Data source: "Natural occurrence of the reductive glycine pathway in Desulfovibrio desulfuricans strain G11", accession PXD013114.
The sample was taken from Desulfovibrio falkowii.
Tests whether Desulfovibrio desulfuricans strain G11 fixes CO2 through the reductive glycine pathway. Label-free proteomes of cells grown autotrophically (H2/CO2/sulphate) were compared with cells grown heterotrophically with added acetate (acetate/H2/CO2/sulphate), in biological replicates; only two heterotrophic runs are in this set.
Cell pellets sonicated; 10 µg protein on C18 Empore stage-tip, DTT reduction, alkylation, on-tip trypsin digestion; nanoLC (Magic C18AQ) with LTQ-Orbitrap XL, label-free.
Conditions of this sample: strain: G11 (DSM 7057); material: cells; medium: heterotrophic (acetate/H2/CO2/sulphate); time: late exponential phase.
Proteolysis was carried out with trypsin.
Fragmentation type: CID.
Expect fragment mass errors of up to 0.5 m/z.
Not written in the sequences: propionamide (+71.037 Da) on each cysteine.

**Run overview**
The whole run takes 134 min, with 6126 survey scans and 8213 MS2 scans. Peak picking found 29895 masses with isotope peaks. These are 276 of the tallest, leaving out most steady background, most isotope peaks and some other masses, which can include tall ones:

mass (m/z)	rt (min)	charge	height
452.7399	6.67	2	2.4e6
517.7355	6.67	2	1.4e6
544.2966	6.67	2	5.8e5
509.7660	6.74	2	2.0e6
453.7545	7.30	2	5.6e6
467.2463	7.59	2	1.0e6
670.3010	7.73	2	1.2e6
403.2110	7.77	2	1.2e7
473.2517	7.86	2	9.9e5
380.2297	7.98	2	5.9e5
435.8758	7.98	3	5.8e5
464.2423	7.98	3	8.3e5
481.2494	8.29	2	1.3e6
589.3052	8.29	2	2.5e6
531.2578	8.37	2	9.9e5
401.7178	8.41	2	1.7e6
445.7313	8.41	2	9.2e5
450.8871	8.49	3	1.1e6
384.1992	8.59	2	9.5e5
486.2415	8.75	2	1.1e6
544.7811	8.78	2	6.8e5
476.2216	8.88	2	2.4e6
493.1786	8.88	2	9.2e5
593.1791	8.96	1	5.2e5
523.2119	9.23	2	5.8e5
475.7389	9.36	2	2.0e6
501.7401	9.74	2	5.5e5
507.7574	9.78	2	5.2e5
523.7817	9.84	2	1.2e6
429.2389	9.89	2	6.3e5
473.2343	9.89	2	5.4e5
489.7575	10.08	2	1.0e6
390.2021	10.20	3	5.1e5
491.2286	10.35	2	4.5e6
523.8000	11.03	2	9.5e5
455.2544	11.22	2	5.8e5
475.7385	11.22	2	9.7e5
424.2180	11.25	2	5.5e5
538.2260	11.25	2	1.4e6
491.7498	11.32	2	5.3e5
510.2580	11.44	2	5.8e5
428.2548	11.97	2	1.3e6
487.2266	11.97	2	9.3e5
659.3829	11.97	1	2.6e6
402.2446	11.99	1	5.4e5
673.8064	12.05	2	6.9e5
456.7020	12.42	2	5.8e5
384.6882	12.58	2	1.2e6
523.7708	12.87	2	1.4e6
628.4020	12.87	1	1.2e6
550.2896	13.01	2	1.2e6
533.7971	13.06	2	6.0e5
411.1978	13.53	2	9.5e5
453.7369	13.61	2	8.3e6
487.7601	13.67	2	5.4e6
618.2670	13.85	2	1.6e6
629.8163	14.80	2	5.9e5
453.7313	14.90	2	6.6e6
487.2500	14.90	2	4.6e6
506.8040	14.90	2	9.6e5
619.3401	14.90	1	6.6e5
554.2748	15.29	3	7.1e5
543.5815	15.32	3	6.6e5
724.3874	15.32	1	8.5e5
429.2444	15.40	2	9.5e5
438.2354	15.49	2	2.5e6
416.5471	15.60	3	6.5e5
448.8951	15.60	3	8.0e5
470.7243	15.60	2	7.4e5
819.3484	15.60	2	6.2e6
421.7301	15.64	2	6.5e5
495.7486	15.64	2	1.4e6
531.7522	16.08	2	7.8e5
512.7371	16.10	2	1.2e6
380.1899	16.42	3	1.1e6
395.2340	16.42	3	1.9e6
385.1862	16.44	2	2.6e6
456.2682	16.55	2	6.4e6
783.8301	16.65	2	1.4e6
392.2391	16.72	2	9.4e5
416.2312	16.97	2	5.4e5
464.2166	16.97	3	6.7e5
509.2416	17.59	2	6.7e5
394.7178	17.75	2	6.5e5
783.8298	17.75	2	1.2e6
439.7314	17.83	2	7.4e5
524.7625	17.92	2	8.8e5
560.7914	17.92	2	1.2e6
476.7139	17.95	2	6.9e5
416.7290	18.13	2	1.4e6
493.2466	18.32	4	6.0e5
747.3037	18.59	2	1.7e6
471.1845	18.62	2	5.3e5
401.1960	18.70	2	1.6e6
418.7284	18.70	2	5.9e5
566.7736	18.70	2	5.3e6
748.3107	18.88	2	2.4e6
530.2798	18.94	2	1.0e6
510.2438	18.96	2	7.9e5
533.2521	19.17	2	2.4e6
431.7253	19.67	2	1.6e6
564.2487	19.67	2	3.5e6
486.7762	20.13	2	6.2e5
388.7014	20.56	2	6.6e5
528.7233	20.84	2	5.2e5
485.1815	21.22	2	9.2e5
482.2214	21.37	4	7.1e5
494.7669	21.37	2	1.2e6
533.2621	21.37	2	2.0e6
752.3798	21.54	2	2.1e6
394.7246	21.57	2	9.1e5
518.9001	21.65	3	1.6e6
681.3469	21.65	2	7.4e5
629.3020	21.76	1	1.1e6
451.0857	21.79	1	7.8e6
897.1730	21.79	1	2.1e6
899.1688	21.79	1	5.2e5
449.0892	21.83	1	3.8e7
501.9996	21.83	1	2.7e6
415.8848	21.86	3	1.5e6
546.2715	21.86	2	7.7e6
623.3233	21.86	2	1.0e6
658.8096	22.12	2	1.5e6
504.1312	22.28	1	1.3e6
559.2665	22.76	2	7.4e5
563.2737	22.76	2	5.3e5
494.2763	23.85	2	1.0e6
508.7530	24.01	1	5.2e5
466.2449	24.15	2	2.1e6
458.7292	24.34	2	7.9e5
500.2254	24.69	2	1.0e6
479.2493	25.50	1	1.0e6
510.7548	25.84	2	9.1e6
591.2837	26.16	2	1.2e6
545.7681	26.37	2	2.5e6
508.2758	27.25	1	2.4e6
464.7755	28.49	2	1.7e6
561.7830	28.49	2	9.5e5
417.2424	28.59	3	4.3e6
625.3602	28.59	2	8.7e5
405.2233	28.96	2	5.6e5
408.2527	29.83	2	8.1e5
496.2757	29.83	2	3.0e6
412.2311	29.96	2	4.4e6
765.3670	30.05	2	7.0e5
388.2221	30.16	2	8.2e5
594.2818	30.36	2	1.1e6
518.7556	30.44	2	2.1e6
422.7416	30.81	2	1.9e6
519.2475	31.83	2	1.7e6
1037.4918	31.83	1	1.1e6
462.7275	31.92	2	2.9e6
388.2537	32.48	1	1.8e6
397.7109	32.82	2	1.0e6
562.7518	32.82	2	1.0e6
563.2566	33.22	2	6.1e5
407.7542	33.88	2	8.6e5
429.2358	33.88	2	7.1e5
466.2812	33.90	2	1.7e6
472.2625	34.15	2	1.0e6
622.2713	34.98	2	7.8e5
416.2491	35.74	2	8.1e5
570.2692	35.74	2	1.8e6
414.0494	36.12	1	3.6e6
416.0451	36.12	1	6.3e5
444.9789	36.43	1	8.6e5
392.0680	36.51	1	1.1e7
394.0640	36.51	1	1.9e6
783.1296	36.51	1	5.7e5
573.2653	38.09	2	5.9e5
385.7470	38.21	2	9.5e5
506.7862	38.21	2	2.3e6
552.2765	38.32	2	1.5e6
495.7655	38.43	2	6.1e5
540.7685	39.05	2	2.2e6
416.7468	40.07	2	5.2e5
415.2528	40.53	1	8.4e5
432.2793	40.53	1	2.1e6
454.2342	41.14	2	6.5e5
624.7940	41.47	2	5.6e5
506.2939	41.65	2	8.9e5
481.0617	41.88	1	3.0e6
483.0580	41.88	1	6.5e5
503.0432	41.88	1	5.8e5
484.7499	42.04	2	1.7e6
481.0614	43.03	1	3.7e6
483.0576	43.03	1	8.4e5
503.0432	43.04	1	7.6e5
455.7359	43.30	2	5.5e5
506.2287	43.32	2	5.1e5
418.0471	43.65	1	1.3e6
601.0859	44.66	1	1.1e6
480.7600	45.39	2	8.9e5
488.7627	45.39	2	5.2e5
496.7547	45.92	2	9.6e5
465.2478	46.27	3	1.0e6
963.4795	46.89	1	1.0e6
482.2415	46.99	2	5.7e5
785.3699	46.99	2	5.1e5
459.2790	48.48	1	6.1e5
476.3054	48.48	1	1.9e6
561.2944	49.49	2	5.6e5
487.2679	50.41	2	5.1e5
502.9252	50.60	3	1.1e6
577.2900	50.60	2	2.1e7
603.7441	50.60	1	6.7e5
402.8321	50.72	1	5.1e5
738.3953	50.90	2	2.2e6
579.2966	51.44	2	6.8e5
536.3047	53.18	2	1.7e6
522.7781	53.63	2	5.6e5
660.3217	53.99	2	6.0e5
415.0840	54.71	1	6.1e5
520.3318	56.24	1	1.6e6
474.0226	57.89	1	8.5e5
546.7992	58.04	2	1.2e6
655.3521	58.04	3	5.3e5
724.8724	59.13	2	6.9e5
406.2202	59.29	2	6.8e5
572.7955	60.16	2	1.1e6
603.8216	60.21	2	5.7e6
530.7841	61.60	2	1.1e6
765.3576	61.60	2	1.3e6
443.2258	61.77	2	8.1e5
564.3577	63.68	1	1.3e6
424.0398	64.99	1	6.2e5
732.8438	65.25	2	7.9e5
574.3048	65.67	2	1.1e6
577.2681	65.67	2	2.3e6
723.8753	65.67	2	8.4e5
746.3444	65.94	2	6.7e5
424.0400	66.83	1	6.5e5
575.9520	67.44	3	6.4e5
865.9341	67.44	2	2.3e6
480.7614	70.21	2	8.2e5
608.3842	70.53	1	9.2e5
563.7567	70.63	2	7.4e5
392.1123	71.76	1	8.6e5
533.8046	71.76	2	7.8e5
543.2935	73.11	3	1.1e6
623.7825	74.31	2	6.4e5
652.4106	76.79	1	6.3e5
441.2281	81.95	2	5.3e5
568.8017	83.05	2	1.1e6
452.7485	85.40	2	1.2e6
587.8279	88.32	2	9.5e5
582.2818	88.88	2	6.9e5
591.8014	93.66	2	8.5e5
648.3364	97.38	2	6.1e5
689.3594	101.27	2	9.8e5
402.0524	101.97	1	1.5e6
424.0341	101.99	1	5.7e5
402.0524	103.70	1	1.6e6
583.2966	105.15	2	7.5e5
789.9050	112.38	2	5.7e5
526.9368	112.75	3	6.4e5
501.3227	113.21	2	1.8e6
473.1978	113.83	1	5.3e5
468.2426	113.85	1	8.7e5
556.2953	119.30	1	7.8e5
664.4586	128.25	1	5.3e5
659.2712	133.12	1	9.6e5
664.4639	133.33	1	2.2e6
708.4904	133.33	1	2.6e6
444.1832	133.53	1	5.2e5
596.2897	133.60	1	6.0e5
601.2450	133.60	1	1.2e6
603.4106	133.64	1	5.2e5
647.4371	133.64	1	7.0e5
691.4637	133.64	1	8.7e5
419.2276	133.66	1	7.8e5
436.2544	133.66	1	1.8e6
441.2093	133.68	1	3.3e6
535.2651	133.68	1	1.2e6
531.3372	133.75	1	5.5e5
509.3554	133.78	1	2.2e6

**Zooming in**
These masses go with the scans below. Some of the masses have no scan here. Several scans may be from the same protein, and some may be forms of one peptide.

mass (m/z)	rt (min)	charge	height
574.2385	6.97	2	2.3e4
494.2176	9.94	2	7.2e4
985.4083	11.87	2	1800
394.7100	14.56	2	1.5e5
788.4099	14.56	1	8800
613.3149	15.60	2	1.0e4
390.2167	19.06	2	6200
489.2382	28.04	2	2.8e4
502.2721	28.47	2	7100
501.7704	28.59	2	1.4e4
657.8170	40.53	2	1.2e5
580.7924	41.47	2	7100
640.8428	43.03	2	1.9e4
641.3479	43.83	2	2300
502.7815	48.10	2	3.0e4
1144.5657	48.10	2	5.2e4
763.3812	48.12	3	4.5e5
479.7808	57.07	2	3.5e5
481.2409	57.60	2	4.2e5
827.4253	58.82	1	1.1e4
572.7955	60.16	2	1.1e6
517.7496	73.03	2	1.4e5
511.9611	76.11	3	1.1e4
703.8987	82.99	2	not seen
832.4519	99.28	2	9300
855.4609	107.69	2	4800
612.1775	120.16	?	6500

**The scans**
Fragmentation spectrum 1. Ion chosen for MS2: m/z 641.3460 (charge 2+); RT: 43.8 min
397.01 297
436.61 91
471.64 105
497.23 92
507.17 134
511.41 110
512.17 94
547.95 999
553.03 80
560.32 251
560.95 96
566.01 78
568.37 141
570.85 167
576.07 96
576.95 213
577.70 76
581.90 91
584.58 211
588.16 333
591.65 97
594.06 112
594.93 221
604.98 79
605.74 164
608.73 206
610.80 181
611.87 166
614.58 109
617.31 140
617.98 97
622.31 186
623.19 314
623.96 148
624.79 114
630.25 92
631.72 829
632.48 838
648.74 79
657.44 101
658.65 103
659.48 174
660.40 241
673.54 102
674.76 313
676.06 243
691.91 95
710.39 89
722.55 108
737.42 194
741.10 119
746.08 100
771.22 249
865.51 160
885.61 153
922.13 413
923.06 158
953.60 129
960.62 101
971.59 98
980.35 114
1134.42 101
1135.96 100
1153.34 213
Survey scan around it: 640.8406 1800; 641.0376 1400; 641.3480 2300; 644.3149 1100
Fragment ions:
mz,ion
397.01,y3
737.42,y6
865.51,y7
922.13,y8
497.23,y9^2+
547.95,y10^2+
604.98,y11^2+
771.22,b8
1134.42,b11
631.72,prec-H2O^2+
923.06,y8 13C
Proposed peptide: ADTAGKLNLSYK picked at isotope +1
Match confidence: 99%
Source protein: Basic amino acid ABC transporter substrate-binding protein (Defa_19490, A0ABQ0EA18)

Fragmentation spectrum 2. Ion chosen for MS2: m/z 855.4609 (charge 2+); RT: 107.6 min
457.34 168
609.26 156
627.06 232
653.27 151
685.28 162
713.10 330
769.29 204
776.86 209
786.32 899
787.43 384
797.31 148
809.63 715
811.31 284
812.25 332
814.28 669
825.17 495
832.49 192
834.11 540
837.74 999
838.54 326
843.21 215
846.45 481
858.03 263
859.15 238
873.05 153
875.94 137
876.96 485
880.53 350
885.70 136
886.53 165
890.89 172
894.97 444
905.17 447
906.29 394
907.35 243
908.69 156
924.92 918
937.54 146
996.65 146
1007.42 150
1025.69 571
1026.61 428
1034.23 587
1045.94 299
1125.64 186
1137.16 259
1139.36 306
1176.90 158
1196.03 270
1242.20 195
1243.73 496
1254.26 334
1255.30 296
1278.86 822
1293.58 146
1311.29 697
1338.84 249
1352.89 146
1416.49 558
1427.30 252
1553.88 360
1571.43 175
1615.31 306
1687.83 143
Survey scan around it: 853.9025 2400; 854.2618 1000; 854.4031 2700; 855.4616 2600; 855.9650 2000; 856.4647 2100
Fragment ions:
mz,ion
685.28,y6
786.32,y7
1254.26,y12
1311.29,y13
713.10,y14^2+
825.17,b9
1416.49,b15
1007.42,b11-H2O
797.31,a9
846.45,prec-H2O^2+
787.43,y7 13C
1255.30,y12 13C
Proposed peptide: TALIGGAQLVTGNGYFK
Match confidence: 99%
Source protein: DUF4440 domain-containing protein (Defa_25720, A0ABQ0EB93)

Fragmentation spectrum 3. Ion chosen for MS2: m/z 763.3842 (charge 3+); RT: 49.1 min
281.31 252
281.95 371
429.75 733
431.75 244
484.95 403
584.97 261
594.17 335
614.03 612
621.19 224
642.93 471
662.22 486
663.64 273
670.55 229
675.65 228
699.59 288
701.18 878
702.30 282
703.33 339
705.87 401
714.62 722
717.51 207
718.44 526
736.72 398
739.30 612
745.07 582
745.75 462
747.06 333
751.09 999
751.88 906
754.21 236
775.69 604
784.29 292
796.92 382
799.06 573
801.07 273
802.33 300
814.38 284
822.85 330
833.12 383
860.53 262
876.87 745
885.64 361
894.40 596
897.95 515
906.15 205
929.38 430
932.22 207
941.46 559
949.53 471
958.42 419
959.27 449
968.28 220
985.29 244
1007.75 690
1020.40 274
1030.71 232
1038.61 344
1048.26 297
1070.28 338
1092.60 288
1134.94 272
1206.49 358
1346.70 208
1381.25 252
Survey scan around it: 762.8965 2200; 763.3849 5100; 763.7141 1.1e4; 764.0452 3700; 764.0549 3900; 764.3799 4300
Fragment ions:
mz,ion
860.53,y8
958.42,y19^2+
614.03,b13^2+
894.40,b18^2+
705.87,b15-H2O^2+
885.64,b18-H2O^2+
Proposed peptide: VSSVPSNSNVVVGTTNACAPSAR
Match confidence: 90%

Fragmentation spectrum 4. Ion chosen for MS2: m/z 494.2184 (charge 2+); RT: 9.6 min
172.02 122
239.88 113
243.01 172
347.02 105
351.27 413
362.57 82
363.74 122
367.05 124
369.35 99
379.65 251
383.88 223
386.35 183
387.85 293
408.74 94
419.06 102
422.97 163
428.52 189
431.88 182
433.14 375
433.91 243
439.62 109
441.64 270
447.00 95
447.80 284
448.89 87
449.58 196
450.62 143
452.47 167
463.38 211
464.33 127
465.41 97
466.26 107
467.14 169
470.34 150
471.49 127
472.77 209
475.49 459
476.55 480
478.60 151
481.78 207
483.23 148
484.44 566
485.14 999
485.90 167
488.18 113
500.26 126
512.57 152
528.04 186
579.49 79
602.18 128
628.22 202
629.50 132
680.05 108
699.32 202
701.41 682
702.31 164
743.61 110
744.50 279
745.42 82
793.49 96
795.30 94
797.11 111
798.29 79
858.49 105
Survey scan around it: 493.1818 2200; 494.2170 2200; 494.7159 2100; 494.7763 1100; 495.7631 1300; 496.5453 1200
Fragment ions:
mz,ion
386.35,y3
701.41,y6
351.27,y6^2+
172.02,b3
602.18,b7
500.26,y4-NH3
699.32,b8-NH3
795.30,b9-H2O
485.14,prec-H2O^2+
702.31,y6 13C
Proposed peptide: GGGDPSMNPR
Match confidence: 99%
Source protein: Probable transcriptional regulatory protein Defa_21470 (Defa_21470, A0ABQ0EA30)

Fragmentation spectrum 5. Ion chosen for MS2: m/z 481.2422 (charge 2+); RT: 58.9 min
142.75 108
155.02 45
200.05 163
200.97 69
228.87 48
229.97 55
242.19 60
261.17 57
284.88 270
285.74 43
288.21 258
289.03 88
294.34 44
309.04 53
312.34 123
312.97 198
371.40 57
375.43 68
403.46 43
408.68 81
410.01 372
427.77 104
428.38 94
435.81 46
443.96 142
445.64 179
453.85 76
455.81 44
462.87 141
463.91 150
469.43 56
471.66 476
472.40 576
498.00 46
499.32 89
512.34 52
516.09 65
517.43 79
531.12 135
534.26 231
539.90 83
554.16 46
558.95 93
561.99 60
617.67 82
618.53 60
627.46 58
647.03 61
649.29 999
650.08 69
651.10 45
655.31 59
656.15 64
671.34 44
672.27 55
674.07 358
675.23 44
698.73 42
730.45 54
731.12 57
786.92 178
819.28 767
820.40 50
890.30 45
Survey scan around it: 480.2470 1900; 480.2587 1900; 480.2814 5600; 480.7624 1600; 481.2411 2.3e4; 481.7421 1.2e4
Fragment ions:
mz,ion
288.21,y2
534.26,y4
649.29,y5
819.28,y7
890.30,y8
445.64,y8^2+
142.75,b2
200.05,b3
312.97,b4
558.95,b6
674.07,b7
516.09,y4-H2O
656.15,b7-H2O
531.12,a6
410.01,y7^2+ or b5-H2O
472.40,prec-H2O^2+
675.23,b7 13C
820.40,y7 13C
Proposed peptide: AAGLDMDIR
Match confidence: 99%
Source protein: Basic amino acid ABC transporter substrate-binding protein (Defa_19490, A0ABQ0EA18)

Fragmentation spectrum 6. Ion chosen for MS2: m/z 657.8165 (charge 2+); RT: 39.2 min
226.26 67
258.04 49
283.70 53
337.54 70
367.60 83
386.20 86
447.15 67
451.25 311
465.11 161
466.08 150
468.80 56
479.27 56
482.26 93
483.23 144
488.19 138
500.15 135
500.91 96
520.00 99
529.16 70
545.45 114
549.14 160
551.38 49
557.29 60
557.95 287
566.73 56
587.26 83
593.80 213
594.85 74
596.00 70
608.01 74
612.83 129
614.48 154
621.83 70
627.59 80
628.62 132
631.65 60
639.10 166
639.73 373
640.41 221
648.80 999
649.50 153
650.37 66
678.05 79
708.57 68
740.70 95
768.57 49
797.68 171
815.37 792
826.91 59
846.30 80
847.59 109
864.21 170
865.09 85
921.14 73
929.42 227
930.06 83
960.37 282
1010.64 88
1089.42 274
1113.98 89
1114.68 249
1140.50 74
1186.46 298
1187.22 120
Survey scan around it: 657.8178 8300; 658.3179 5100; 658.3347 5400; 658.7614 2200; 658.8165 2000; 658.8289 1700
Fragment ions:
mz,ion
451.25,y3
960.37,y8
1089.42,y9
545.45,y9^2+
1186.46,y10
593.80,y10^2+
864.21,b8
1140.50,b10
549.14,y4-NH3
557.29,b5-H2O
846.30,b8-H2O
648.80,prec-H2O^2+
865.09,b8 13C
Proposed peptide: KPEGYSSDYLR
Match confidence: 99%
Source protein: Basic amino acid ABC transporter substrate-binding protein (Defa_19490, A0ABQ0EA18)

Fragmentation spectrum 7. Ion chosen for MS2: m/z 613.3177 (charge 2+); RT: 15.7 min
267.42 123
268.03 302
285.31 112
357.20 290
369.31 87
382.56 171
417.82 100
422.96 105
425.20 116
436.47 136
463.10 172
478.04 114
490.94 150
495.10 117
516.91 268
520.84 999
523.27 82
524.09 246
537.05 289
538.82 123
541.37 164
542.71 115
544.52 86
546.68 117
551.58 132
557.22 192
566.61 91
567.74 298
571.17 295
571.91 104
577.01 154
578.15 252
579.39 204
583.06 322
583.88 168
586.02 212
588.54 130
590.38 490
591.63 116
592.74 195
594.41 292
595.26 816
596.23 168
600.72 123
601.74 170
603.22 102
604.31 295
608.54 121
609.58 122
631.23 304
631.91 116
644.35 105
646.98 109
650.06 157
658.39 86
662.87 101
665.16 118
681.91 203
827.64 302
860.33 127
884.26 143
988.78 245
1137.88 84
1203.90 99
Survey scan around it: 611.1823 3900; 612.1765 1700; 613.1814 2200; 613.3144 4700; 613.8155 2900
Fragment ions:
mz,ion
520.84,y11^2+
425.20,b5
604.31,prec-H2O^2+
Proposed peptide: GQPAAGEAVQAAR
Match confidence: 25%
Source protein: Dihydroorotase (pyrC, A0ABQ0E552), if the peptide is right

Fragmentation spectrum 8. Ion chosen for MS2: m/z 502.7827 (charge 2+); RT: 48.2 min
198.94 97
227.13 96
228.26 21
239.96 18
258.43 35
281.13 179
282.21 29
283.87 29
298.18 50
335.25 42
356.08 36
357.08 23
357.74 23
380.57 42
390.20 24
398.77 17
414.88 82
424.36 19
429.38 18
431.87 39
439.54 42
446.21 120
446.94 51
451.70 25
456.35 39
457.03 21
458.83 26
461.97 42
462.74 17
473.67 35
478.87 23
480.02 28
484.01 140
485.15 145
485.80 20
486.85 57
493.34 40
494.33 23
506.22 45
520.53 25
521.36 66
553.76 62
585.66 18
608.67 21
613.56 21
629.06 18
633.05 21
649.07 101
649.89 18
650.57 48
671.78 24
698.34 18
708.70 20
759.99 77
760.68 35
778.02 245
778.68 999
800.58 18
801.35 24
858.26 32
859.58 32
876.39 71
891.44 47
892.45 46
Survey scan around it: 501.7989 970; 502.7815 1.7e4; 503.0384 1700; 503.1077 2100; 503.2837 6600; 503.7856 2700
Fragment ions:
mz,ion
335.25,y3
521.36,y4
649.07,y5
778.68,y6
891.44,y7
446.21,y7^2+
227.13,b2
356.08,b3
484.01,b4
801.35,b6
198.94,a2
649.89,y5 13C
Proposed peptide: IIEKWMGK
Match confidence: 55%
Other contenders: LLEKWMGK (confidence 40%)
Source protein: Basic amino acid ABC transporter substrate-binding protein (Defa_19490, A0ABQ0EA18)

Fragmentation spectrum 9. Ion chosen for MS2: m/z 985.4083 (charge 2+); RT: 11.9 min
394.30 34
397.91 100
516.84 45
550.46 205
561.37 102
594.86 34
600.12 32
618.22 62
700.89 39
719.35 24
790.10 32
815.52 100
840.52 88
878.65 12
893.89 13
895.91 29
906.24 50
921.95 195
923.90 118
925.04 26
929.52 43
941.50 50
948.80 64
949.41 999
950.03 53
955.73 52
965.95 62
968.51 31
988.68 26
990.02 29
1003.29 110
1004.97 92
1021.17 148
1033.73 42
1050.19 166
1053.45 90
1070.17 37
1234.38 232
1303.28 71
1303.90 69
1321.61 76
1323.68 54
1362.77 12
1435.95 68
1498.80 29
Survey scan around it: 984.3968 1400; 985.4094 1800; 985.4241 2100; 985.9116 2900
Fragment ions:
mz,ion
550.46,y4
949.41,y7
1050.19,y8
1234.38,y10
1321.61,y11
1021.17,b10
719.35,b7-NH3
815.52,b8-H2O
1003.29,b10-H2O
Proposed peptide: GCTTTNSPSTPCQNCSR
Match confidence: 90%

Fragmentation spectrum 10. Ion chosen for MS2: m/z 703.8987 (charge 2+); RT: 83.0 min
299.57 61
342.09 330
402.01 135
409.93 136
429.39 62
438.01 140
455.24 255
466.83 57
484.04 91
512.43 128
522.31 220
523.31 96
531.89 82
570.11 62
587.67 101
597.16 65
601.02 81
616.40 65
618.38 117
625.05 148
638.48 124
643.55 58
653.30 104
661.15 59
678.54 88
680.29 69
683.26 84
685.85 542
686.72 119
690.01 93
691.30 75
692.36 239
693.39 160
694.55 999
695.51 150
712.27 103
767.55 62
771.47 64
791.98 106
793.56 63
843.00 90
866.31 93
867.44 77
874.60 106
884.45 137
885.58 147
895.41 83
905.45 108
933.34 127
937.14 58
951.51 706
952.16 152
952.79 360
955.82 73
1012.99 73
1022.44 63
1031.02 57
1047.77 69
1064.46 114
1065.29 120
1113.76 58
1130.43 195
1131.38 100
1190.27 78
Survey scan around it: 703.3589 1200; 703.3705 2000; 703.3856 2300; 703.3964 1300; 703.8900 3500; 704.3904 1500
Fragment ions:
mz,ion
522.31,y4
692.36,y6
793.56,y7
951.51,y9
1064.46,y10
342.09,b4
455.24,b5
771.47,b9
884.45,b10
618.38,y5-NH3
694.55,prec-H2O^2+
523.31,y4 13C
Proposed peptide: VGGQIGTTGIFVTR picked at isotope +1
Match confidence: 99%
Source protein: Basic amino acid ABC transporter substrate-binding protein (Defa_19490, A0ABQ0EA18)

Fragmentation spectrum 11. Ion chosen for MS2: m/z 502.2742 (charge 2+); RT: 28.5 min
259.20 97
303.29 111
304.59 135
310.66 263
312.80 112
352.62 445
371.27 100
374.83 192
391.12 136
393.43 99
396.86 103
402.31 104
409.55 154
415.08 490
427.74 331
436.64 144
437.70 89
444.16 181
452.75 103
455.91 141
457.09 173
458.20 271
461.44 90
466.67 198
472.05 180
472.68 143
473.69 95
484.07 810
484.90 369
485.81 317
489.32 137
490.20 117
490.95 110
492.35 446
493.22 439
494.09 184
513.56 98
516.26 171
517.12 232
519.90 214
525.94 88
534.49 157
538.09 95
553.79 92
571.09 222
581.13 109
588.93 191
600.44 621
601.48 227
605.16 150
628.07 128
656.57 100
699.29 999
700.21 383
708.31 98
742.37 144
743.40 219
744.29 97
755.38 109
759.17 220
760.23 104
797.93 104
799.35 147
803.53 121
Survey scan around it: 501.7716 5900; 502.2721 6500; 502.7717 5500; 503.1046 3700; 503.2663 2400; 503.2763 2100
Fragment ions:
mz,ion
415.08,y4
600.44,y6
699.29,y7
517.12,b5
759.17,b8
492.35,prec-H2O^2+
601.48,y6 13C
700.21,y7 13C
760.23,b8 13C
Proposed peptide: FGVVNAGNPK picked at isotope +1
Match confidence: 98%
Source protein: NADH-quinone oxidoreductase subunit B family protein (Defa_06460, A0ABQ0E5Z8)

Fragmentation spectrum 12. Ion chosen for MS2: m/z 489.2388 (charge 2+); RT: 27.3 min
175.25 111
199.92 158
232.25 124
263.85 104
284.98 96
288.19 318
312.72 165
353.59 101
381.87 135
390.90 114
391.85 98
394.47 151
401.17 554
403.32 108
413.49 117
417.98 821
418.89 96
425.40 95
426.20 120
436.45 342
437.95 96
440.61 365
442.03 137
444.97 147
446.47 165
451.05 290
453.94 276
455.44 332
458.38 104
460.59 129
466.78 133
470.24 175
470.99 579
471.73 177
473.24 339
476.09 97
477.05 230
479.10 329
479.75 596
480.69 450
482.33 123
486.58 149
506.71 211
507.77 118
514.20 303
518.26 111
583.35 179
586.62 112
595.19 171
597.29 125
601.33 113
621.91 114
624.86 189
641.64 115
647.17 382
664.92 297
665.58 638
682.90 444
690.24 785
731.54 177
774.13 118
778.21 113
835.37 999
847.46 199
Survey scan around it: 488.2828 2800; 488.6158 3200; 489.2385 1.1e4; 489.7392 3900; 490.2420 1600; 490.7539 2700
Compared with scan 5, this peptide measures about 15.99 Da heavier. Shared peaks include scan 5's y2. Shifted by that mass, divided by the ion's charge: that scan's b7 to 690.24, y7 to 835.37, y8^2+ to 453.94.
Fragment ions:
mz,ion
288.19,y2
403.32,y3
778.21,y6
835.37,y7
453.94,y8^2+
690.24,b7
Proposed peptide: AAGLDM(ox)DIR
Match confidence: 99%
Source protein: Basic amino acid ABC transporter substrate-binding protein (Defa_19490, A0ABQ0EA18)

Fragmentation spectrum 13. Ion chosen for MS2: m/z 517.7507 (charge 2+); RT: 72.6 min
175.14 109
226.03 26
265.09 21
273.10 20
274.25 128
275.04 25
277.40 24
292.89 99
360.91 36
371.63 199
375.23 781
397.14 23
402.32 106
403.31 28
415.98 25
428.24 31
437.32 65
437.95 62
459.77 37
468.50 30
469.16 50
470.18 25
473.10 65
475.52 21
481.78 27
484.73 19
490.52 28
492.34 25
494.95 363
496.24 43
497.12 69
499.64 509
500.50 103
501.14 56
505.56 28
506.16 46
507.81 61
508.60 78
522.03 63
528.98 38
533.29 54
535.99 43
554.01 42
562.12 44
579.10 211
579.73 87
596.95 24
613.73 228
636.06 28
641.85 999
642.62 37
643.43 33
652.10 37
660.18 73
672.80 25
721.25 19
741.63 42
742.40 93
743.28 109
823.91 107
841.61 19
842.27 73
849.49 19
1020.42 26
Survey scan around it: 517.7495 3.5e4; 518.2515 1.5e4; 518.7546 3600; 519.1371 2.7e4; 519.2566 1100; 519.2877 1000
Fragment ions:
mz,ion
175.14,y1
274.25,y2
375.23,y3
579.10,y5
742.40,y6
371.63,y6^2+
292.89,b2
660.18,b5
743.28,b6-H2O
265.09,a2
428.24,a3
Proposed peptide: EYYGFTVR
Match confidence: 99%
Source protein: Basic amino acid ABC transporter substrate-binding protein (Defa_19490, A0ABQ0EA18)

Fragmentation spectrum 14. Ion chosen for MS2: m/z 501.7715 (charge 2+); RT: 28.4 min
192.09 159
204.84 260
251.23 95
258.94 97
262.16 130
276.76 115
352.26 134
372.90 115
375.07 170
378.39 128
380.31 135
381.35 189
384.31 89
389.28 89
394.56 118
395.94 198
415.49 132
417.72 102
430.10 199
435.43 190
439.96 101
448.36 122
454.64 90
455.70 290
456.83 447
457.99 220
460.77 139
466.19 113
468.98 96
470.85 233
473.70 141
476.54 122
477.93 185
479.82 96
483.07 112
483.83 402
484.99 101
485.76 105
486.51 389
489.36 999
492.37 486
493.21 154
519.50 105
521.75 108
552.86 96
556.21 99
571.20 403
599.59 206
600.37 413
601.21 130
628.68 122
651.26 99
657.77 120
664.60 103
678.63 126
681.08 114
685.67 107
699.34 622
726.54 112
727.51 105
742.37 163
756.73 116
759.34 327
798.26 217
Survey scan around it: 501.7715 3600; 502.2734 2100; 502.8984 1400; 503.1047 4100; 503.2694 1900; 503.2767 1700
Fragment ions:
mz,ion
486.51,y5
600.37,y6
699.34,y7
798.26,y8
759.34,b8
742.37,b8-NH3
492.37,prec-H2O^2+
601.21,y6 13C
Proposed peptide: FGVVNAGNPK
Match confidence: 99%
Source protein: NADH-quinone oxidoreductase subunit B family protein (Defa_06460, A0ABQ0E5Z8)

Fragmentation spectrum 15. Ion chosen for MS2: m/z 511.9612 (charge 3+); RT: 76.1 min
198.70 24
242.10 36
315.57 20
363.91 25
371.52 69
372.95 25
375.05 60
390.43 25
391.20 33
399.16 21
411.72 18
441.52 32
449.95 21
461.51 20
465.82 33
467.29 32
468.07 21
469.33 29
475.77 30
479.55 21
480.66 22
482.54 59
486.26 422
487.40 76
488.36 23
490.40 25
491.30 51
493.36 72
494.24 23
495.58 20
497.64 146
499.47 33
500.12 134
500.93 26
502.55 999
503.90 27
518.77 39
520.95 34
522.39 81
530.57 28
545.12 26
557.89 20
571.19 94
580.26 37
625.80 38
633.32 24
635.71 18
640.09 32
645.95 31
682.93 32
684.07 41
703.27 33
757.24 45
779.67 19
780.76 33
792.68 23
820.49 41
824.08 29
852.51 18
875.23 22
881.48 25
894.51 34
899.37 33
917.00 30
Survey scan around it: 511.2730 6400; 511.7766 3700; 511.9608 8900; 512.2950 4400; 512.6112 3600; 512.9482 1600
Fragment ions:
mz,ion
522.39,y4
894.51,y8
899.37,b10
497.64,b11-H2O^2+
571.19,b12-H2O^2+
Proposed peptide: KVGGQIGTTGIFVTR
Match confidence: 95%
Source protein: Basic amino acid ABC transporter substrate-binding protein (Defa_19490, A0ABQ0EA18)

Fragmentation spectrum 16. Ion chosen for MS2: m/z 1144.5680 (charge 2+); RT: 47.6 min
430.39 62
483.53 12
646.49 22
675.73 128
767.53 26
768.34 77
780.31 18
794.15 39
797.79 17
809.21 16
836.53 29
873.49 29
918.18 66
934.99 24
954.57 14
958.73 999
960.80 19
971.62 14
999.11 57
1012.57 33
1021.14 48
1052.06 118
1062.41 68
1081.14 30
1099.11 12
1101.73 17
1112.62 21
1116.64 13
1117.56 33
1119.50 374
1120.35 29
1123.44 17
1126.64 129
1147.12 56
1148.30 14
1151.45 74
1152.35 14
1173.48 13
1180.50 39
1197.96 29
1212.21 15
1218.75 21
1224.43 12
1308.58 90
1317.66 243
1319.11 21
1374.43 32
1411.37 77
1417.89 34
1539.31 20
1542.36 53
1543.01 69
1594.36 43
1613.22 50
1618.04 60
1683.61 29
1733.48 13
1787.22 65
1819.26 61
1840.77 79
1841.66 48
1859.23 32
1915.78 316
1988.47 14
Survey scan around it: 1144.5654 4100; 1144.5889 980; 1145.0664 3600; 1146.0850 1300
Fragment ions:
mz,ion
430.39,y4
675.73,y6
1062.41,y10
1119.50,y11
1218.75,y12
1317.66,y13
1618.04,y16
1915.78,y19
958.73,y19^2+
971.62,b10
1543.01,b16
999.11,y20-H2O^2+
954.57,b10-NH3
1840.77,b19-H2O
1120.35,y11 13C
1841.66,b19-H2O 13C
Proposed peptide: VSSVPSNSNVVVGTTNACAPSAR
Match confidence: 90%

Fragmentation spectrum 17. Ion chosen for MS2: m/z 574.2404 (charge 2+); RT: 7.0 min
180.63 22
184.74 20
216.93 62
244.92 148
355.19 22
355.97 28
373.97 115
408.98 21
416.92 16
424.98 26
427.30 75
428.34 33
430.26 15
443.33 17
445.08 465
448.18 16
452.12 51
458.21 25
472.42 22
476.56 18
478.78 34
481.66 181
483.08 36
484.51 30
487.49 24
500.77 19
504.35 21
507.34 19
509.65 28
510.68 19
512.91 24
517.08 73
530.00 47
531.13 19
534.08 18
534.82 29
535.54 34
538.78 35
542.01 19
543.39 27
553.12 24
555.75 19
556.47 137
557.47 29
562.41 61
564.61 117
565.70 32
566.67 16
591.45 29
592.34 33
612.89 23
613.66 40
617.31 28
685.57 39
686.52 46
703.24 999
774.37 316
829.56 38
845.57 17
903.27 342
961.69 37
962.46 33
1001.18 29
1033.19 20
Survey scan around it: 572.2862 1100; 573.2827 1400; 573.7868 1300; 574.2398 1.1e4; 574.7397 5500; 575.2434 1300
Fragment ions:
mz,ion
448.18,y4
703.24,y7
774.37,y8
903.27,y9
244.92,b2
373.97,b3
445.08,b4
1001.18,b10
355.97,b3-H2O
216.93,a2
Proposed peptide: DEEAPASEGDK
Match confidence: 99%
Source protein: NADH-quinone oxidoreductase subunit B family protein (Defa_06460, A0ABQ0E5Z8)

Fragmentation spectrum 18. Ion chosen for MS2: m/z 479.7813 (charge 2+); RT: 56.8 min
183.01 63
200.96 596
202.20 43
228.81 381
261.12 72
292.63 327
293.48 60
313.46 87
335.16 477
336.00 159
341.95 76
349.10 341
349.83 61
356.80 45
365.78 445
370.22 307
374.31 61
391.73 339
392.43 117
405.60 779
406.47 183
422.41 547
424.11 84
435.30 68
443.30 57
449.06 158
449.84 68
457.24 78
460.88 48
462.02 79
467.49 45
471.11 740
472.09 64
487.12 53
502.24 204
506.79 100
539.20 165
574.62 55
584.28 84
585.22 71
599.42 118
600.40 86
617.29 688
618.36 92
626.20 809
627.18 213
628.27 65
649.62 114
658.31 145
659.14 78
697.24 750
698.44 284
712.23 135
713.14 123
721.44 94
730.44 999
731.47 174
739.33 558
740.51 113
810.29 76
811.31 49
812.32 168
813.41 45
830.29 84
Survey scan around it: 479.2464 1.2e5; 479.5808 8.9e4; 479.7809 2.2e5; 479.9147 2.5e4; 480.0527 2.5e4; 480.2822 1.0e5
Fragment ions:
mz,ion
261.12,y2
374.31,y3
502.24,y4
617.29,y5
730.44,y6
365.78,y6^2+
422.41,y7^2+
228.81,b2
341.95,b3
457.24,b4
812.32,b7
200.96,a2
471.11,prec-H2O^2+
618.36,y5 13C
731.47,y6 13C
813.41,b7 13C
Proposed peptide: DLLDKLNK
Match confidence: 99%
Source protein: Basic amino acid ABC transporter substrate-binding protein (Defa_19490, A0ABQ0EA18)

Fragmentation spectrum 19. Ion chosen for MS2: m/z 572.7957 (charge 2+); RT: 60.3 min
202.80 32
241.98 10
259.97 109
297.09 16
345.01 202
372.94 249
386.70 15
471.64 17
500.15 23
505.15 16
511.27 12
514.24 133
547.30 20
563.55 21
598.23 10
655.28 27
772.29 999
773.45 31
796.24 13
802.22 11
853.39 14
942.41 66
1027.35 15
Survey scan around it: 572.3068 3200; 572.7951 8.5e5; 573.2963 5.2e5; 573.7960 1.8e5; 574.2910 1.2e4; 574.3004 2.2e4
Fragment ions:
mz,ion
772.29,y7
942.41,y9
202.80,b2
259.97,b3
372.94,b4
598.23,b6
853.39,b9
1027.35,b10
514.24,b10^2+
241.98,b3-H2O
345.01,a4
563.55,prec-H2O^2+
773.45,y7 13C
Proposed peptide: MAGLPKPTGCV
Match confidence: 99%
Source protein: TusE/DsrC/DsvC family sulfur relay protein (Defa_02750, A0ABQ0E4Z1)

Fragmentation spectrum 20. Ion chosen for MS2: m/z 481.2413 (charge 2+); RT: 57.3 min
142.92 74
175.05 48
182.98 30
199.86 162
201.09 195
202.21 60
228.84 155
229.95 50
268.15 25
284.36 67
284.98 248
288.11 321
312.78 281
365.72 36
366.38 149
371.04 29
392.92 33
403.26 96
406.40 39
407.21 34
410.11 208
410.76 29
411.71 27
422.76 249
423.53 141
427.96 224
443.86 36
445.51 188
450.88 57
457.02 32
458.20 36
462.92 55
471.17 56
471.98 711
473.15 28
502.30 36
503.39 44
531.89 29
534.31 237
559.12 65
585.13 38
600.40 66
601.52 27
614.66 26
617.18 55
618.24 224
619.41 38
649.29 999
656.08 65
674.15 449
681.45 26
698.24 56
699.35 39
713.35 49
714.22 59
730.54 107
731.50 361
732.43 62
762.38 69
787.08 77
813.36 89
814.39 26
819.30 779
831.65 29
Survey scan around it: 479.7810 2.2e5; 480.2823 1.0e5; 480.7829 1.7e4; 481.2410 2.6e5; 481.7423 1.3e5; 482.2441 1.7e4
Same precursor as scan 5, but 2 min earlier. Shared peaks include that scan's b3, b6, b7, y2, y4, y5, y7 and y8^2+.
Fragment ions:
mz,ion
175.05,y1
288.11,y2
403.26,y3
534.31,y4
649.29,y5
762.38,y6
819.30,y7
445.51,y8^2+
142.92,b2
199.86,b3
427.96,b5
559.12,b6
674.15,b7
656.08,b7-H2O
410.11,b5-H2O or y7^2+
471.98,prec-H2O^2+
Proposed peptide: AAGLDMDIR
Match confidence: 99%
Source protein: Basic amino acid ABC transporter substrate-binding protein (Defa_19490, A0ABQ0EA18)

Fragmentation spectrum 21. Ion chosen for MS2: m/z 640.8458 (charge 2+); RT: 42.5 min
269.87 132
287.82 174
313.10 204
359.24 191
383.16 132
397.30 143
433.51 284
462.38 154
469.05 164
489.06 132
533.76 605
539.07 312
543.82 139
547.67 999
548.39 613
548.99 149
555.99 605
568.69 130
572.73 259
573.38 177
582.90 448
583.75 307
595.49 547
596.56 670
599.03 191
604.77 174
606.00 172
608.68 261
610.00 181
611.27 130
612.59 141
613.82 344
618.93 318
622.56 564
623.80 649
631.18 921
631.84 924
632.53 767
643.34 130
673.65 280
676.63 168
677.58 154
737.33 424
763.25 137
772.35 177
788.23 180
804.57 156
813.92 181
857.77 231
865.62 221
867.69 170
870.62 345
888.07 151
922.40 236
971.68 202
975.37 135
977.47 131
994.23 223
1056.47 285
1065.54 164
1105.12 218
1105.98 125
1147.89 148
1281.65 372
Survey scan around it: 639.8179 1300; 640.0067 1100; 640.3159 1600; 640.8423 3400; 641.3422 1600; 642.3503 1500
Fragment ions:
mz,ion
397.30,y3
737.33,y6
865.62,y7
433.51,y7^2+
922.40,y8
547.67,y10^2+
359.24,b4
971.68,b10
631.84,prec-H2O^2+
Proposed peptide: ADTAGKLNLSYK
Match confidence: 98%
Source protein: Basic amino acid ABC transporter substrate-binding protein (Defa_19490, A0ABQ0EA18)

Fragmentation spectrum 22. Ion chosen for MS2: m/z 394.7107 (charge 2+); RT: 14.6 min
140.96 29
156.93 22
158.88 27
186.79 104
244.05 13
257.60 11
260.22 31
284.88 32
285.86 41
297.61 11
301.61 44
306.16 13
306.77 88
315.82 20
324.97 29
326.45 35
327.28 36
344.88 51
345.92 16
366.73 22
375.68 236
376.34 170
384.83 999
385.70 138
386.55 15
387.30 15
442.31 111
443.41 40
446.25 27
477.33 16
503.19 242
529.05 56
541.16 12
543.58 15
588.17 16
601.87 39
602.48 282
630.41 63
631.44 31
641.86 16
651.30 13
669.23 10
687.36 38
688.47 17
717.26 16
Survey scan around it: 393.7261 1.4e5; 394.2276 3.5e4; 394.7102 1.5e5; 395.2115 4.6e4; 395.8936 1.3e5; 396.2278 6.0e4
Fragment ions:
mz,ion
260.22,y2
446.25,y4
503.19,y5
602.48,y6
301.61,y6^2+
186.79,b2
285.86,b3
529.05,b6
324.97,b4-H2O
158.88,a2
Proposed peptide: ADVGADIK
Match confidence: 99%
Source protein: Basic amino acid ABC transporter substrate-binding protein (Defa_19490, A0ABQ0EA18)

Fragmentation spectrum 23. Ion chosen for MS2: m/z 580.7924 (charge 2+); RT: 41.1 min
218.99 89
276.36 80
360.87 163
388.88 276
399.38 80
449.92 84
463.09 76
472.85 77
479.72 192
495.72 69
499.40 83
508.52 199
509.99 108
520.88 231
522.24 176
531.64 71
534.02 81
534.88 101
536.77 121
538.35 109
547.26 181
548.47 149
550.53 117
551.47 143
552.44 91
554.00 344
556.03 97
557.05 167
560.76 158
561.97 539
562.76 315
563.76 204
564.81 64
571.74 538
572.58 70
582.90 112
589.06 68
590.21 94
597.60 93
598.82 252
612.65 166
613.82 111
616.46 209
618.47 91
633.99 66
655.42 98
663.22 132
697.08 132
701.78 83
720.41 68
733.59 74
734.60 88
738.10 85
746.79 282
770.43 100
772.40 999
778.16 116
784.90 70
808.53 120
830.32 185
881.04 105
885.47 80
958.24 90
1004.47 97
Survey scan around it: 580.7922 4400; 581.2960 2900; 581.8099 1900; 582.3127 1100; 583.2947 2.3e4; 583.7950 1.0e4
Fragment ions:
mz,ion
547.26,y5
772.40,y7
885.47,y8
218.99,b2
571.74,prec-H2O^2+
Proposed peptide: M(ox)AGLPKPTGCV
Match confidence: 99%
Source protein: TusE/DsrC/DsvC family sulfur relay protein (Defa_02750, A0ABQ0E4Z1)

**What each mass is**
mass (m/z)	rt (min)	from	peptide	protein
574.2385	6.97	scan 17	DEEAPASEGDK	NADH-quinone oxidoreductase subunit B family protein (A0ABQ0E5Z8)
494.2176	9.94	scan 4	GGGDPSMNPR	Probable transcriptional regulatory protein Defa_21470 (A0ABQ0EA30)
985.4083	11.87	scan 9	GCTTTNSPSTPCQNCSR	-
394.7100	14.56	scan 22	ADVGADIK	Basic amino acid ABC transporter substrate-binding protein (A0ABQ0EA18)
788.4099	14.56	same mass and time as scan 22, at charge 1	ADVGADIK	Basic amino acid ABC transporter substrate-binding protein (A0ABQ0EA18)
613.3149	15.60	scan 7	GQPAAGEAVQAAR (only a guess)	pyrC, if the peptide is right
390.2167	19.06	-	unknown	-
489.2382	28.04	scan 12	AAGLDM(ox)DIR	Basic amino acid ABC transporter substrate-binding protein (A0ABQ0EA18)
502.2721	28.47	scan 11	FGVVNAGNPK picked at isotope +1	NADH-quinone oxidoreductase subunit B family protein (A0ABQ0E5Z8)
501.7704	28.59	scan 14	FGVVNAGNPK	NADH-quinone oxidoreductase subunit B family protein (A0ABQ0E5Z8)
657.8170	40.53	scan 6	KPEGYSSDYLR	Basic amino acid ABC transporter substrate-binding protein (A0ABQ0EA18)
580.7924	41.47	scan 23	M(ox)AGLPKPTGCV	TusE/DsrC/DsvC family sulfur relay protein (A0ABQ0E4Z1)
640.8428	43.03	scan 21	ADTAGKLNLSYK	Basic amino acid ABC transporter substrate-binding protein (A0ABQ0EA18)
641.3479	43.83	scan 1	ADTAGKLNLSYK picked at isotope +1	Basic amino acid ABC transporter substrate-binding protein (A0ABQ0EA18)
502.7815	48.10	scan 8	IIEKWMGK (I or L uncertain)	Basic amino acid ABC transporter substrate-binding protein (A0ABQ0EA18)
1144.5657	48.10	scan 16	VSSVPSNSNVVVGTTNACAPSAR	-
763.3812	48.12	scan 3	VSSVPSNSNVVVGTTNACAPSAR	-
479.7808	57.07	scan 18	DLLDKLNK	Basic amino acid ABC transporter substrate-binding protein (A0ABQ0EA18)
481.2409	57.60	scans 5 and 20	AAGLDMDIR	Basic amino acid ABC transporter substrate-binding protein (A0ABQ0EA18)
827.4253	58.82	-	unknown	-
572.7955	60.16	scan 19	MAGLPKPTGCV	TusE/DsrC/DsvC family sulfur relay protein (A0ABQ0E4Z1)
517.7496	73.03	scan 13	EYYGFTVR	Basic amino acid ABC transporter substrate-binding protein (A0ABQ0EA18)
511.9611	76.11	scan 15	KVGGQIGTTGIFVTR	Basic amino acid ABC transporter substrate-binding protein (A0ABQ0EA18)
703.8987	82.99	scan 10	VGGQIGTTGIFVTR picked at isotope +1	Basic amino acid ABC transporter substrate-binding protein (A0ABQ0EA18)
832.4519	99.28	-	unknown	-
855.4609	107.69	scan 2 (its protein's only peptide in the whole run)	TALIGGAQLVTGNGYFK	DUF4440 domain-containing protein (A0ABQ0EB93) (rests on one peptide)
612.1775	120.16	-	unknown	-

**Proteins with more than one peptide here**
- Scans 1, 5, 6, 8, 10, 12, 13, 15, 18, 20, 21 and 22: 9 peptides of Basic amino acid ABC transporter substrate-binding protein (Defa_19490, A0ABQ0EA18). These scans cover residues 44-54, 59-67, 131-145, 147-154, 189-200, 205-212, 217-224 and 238-245 of its 247 residues.
- Scans 11, 14 and 17: 2 peptides of NADH-quinone oxidoreductase subunit B family protein (Defa_06460, A0ABQ0E5Z8). These scans cover residues 46-55 and 169-179 of its 185 residues.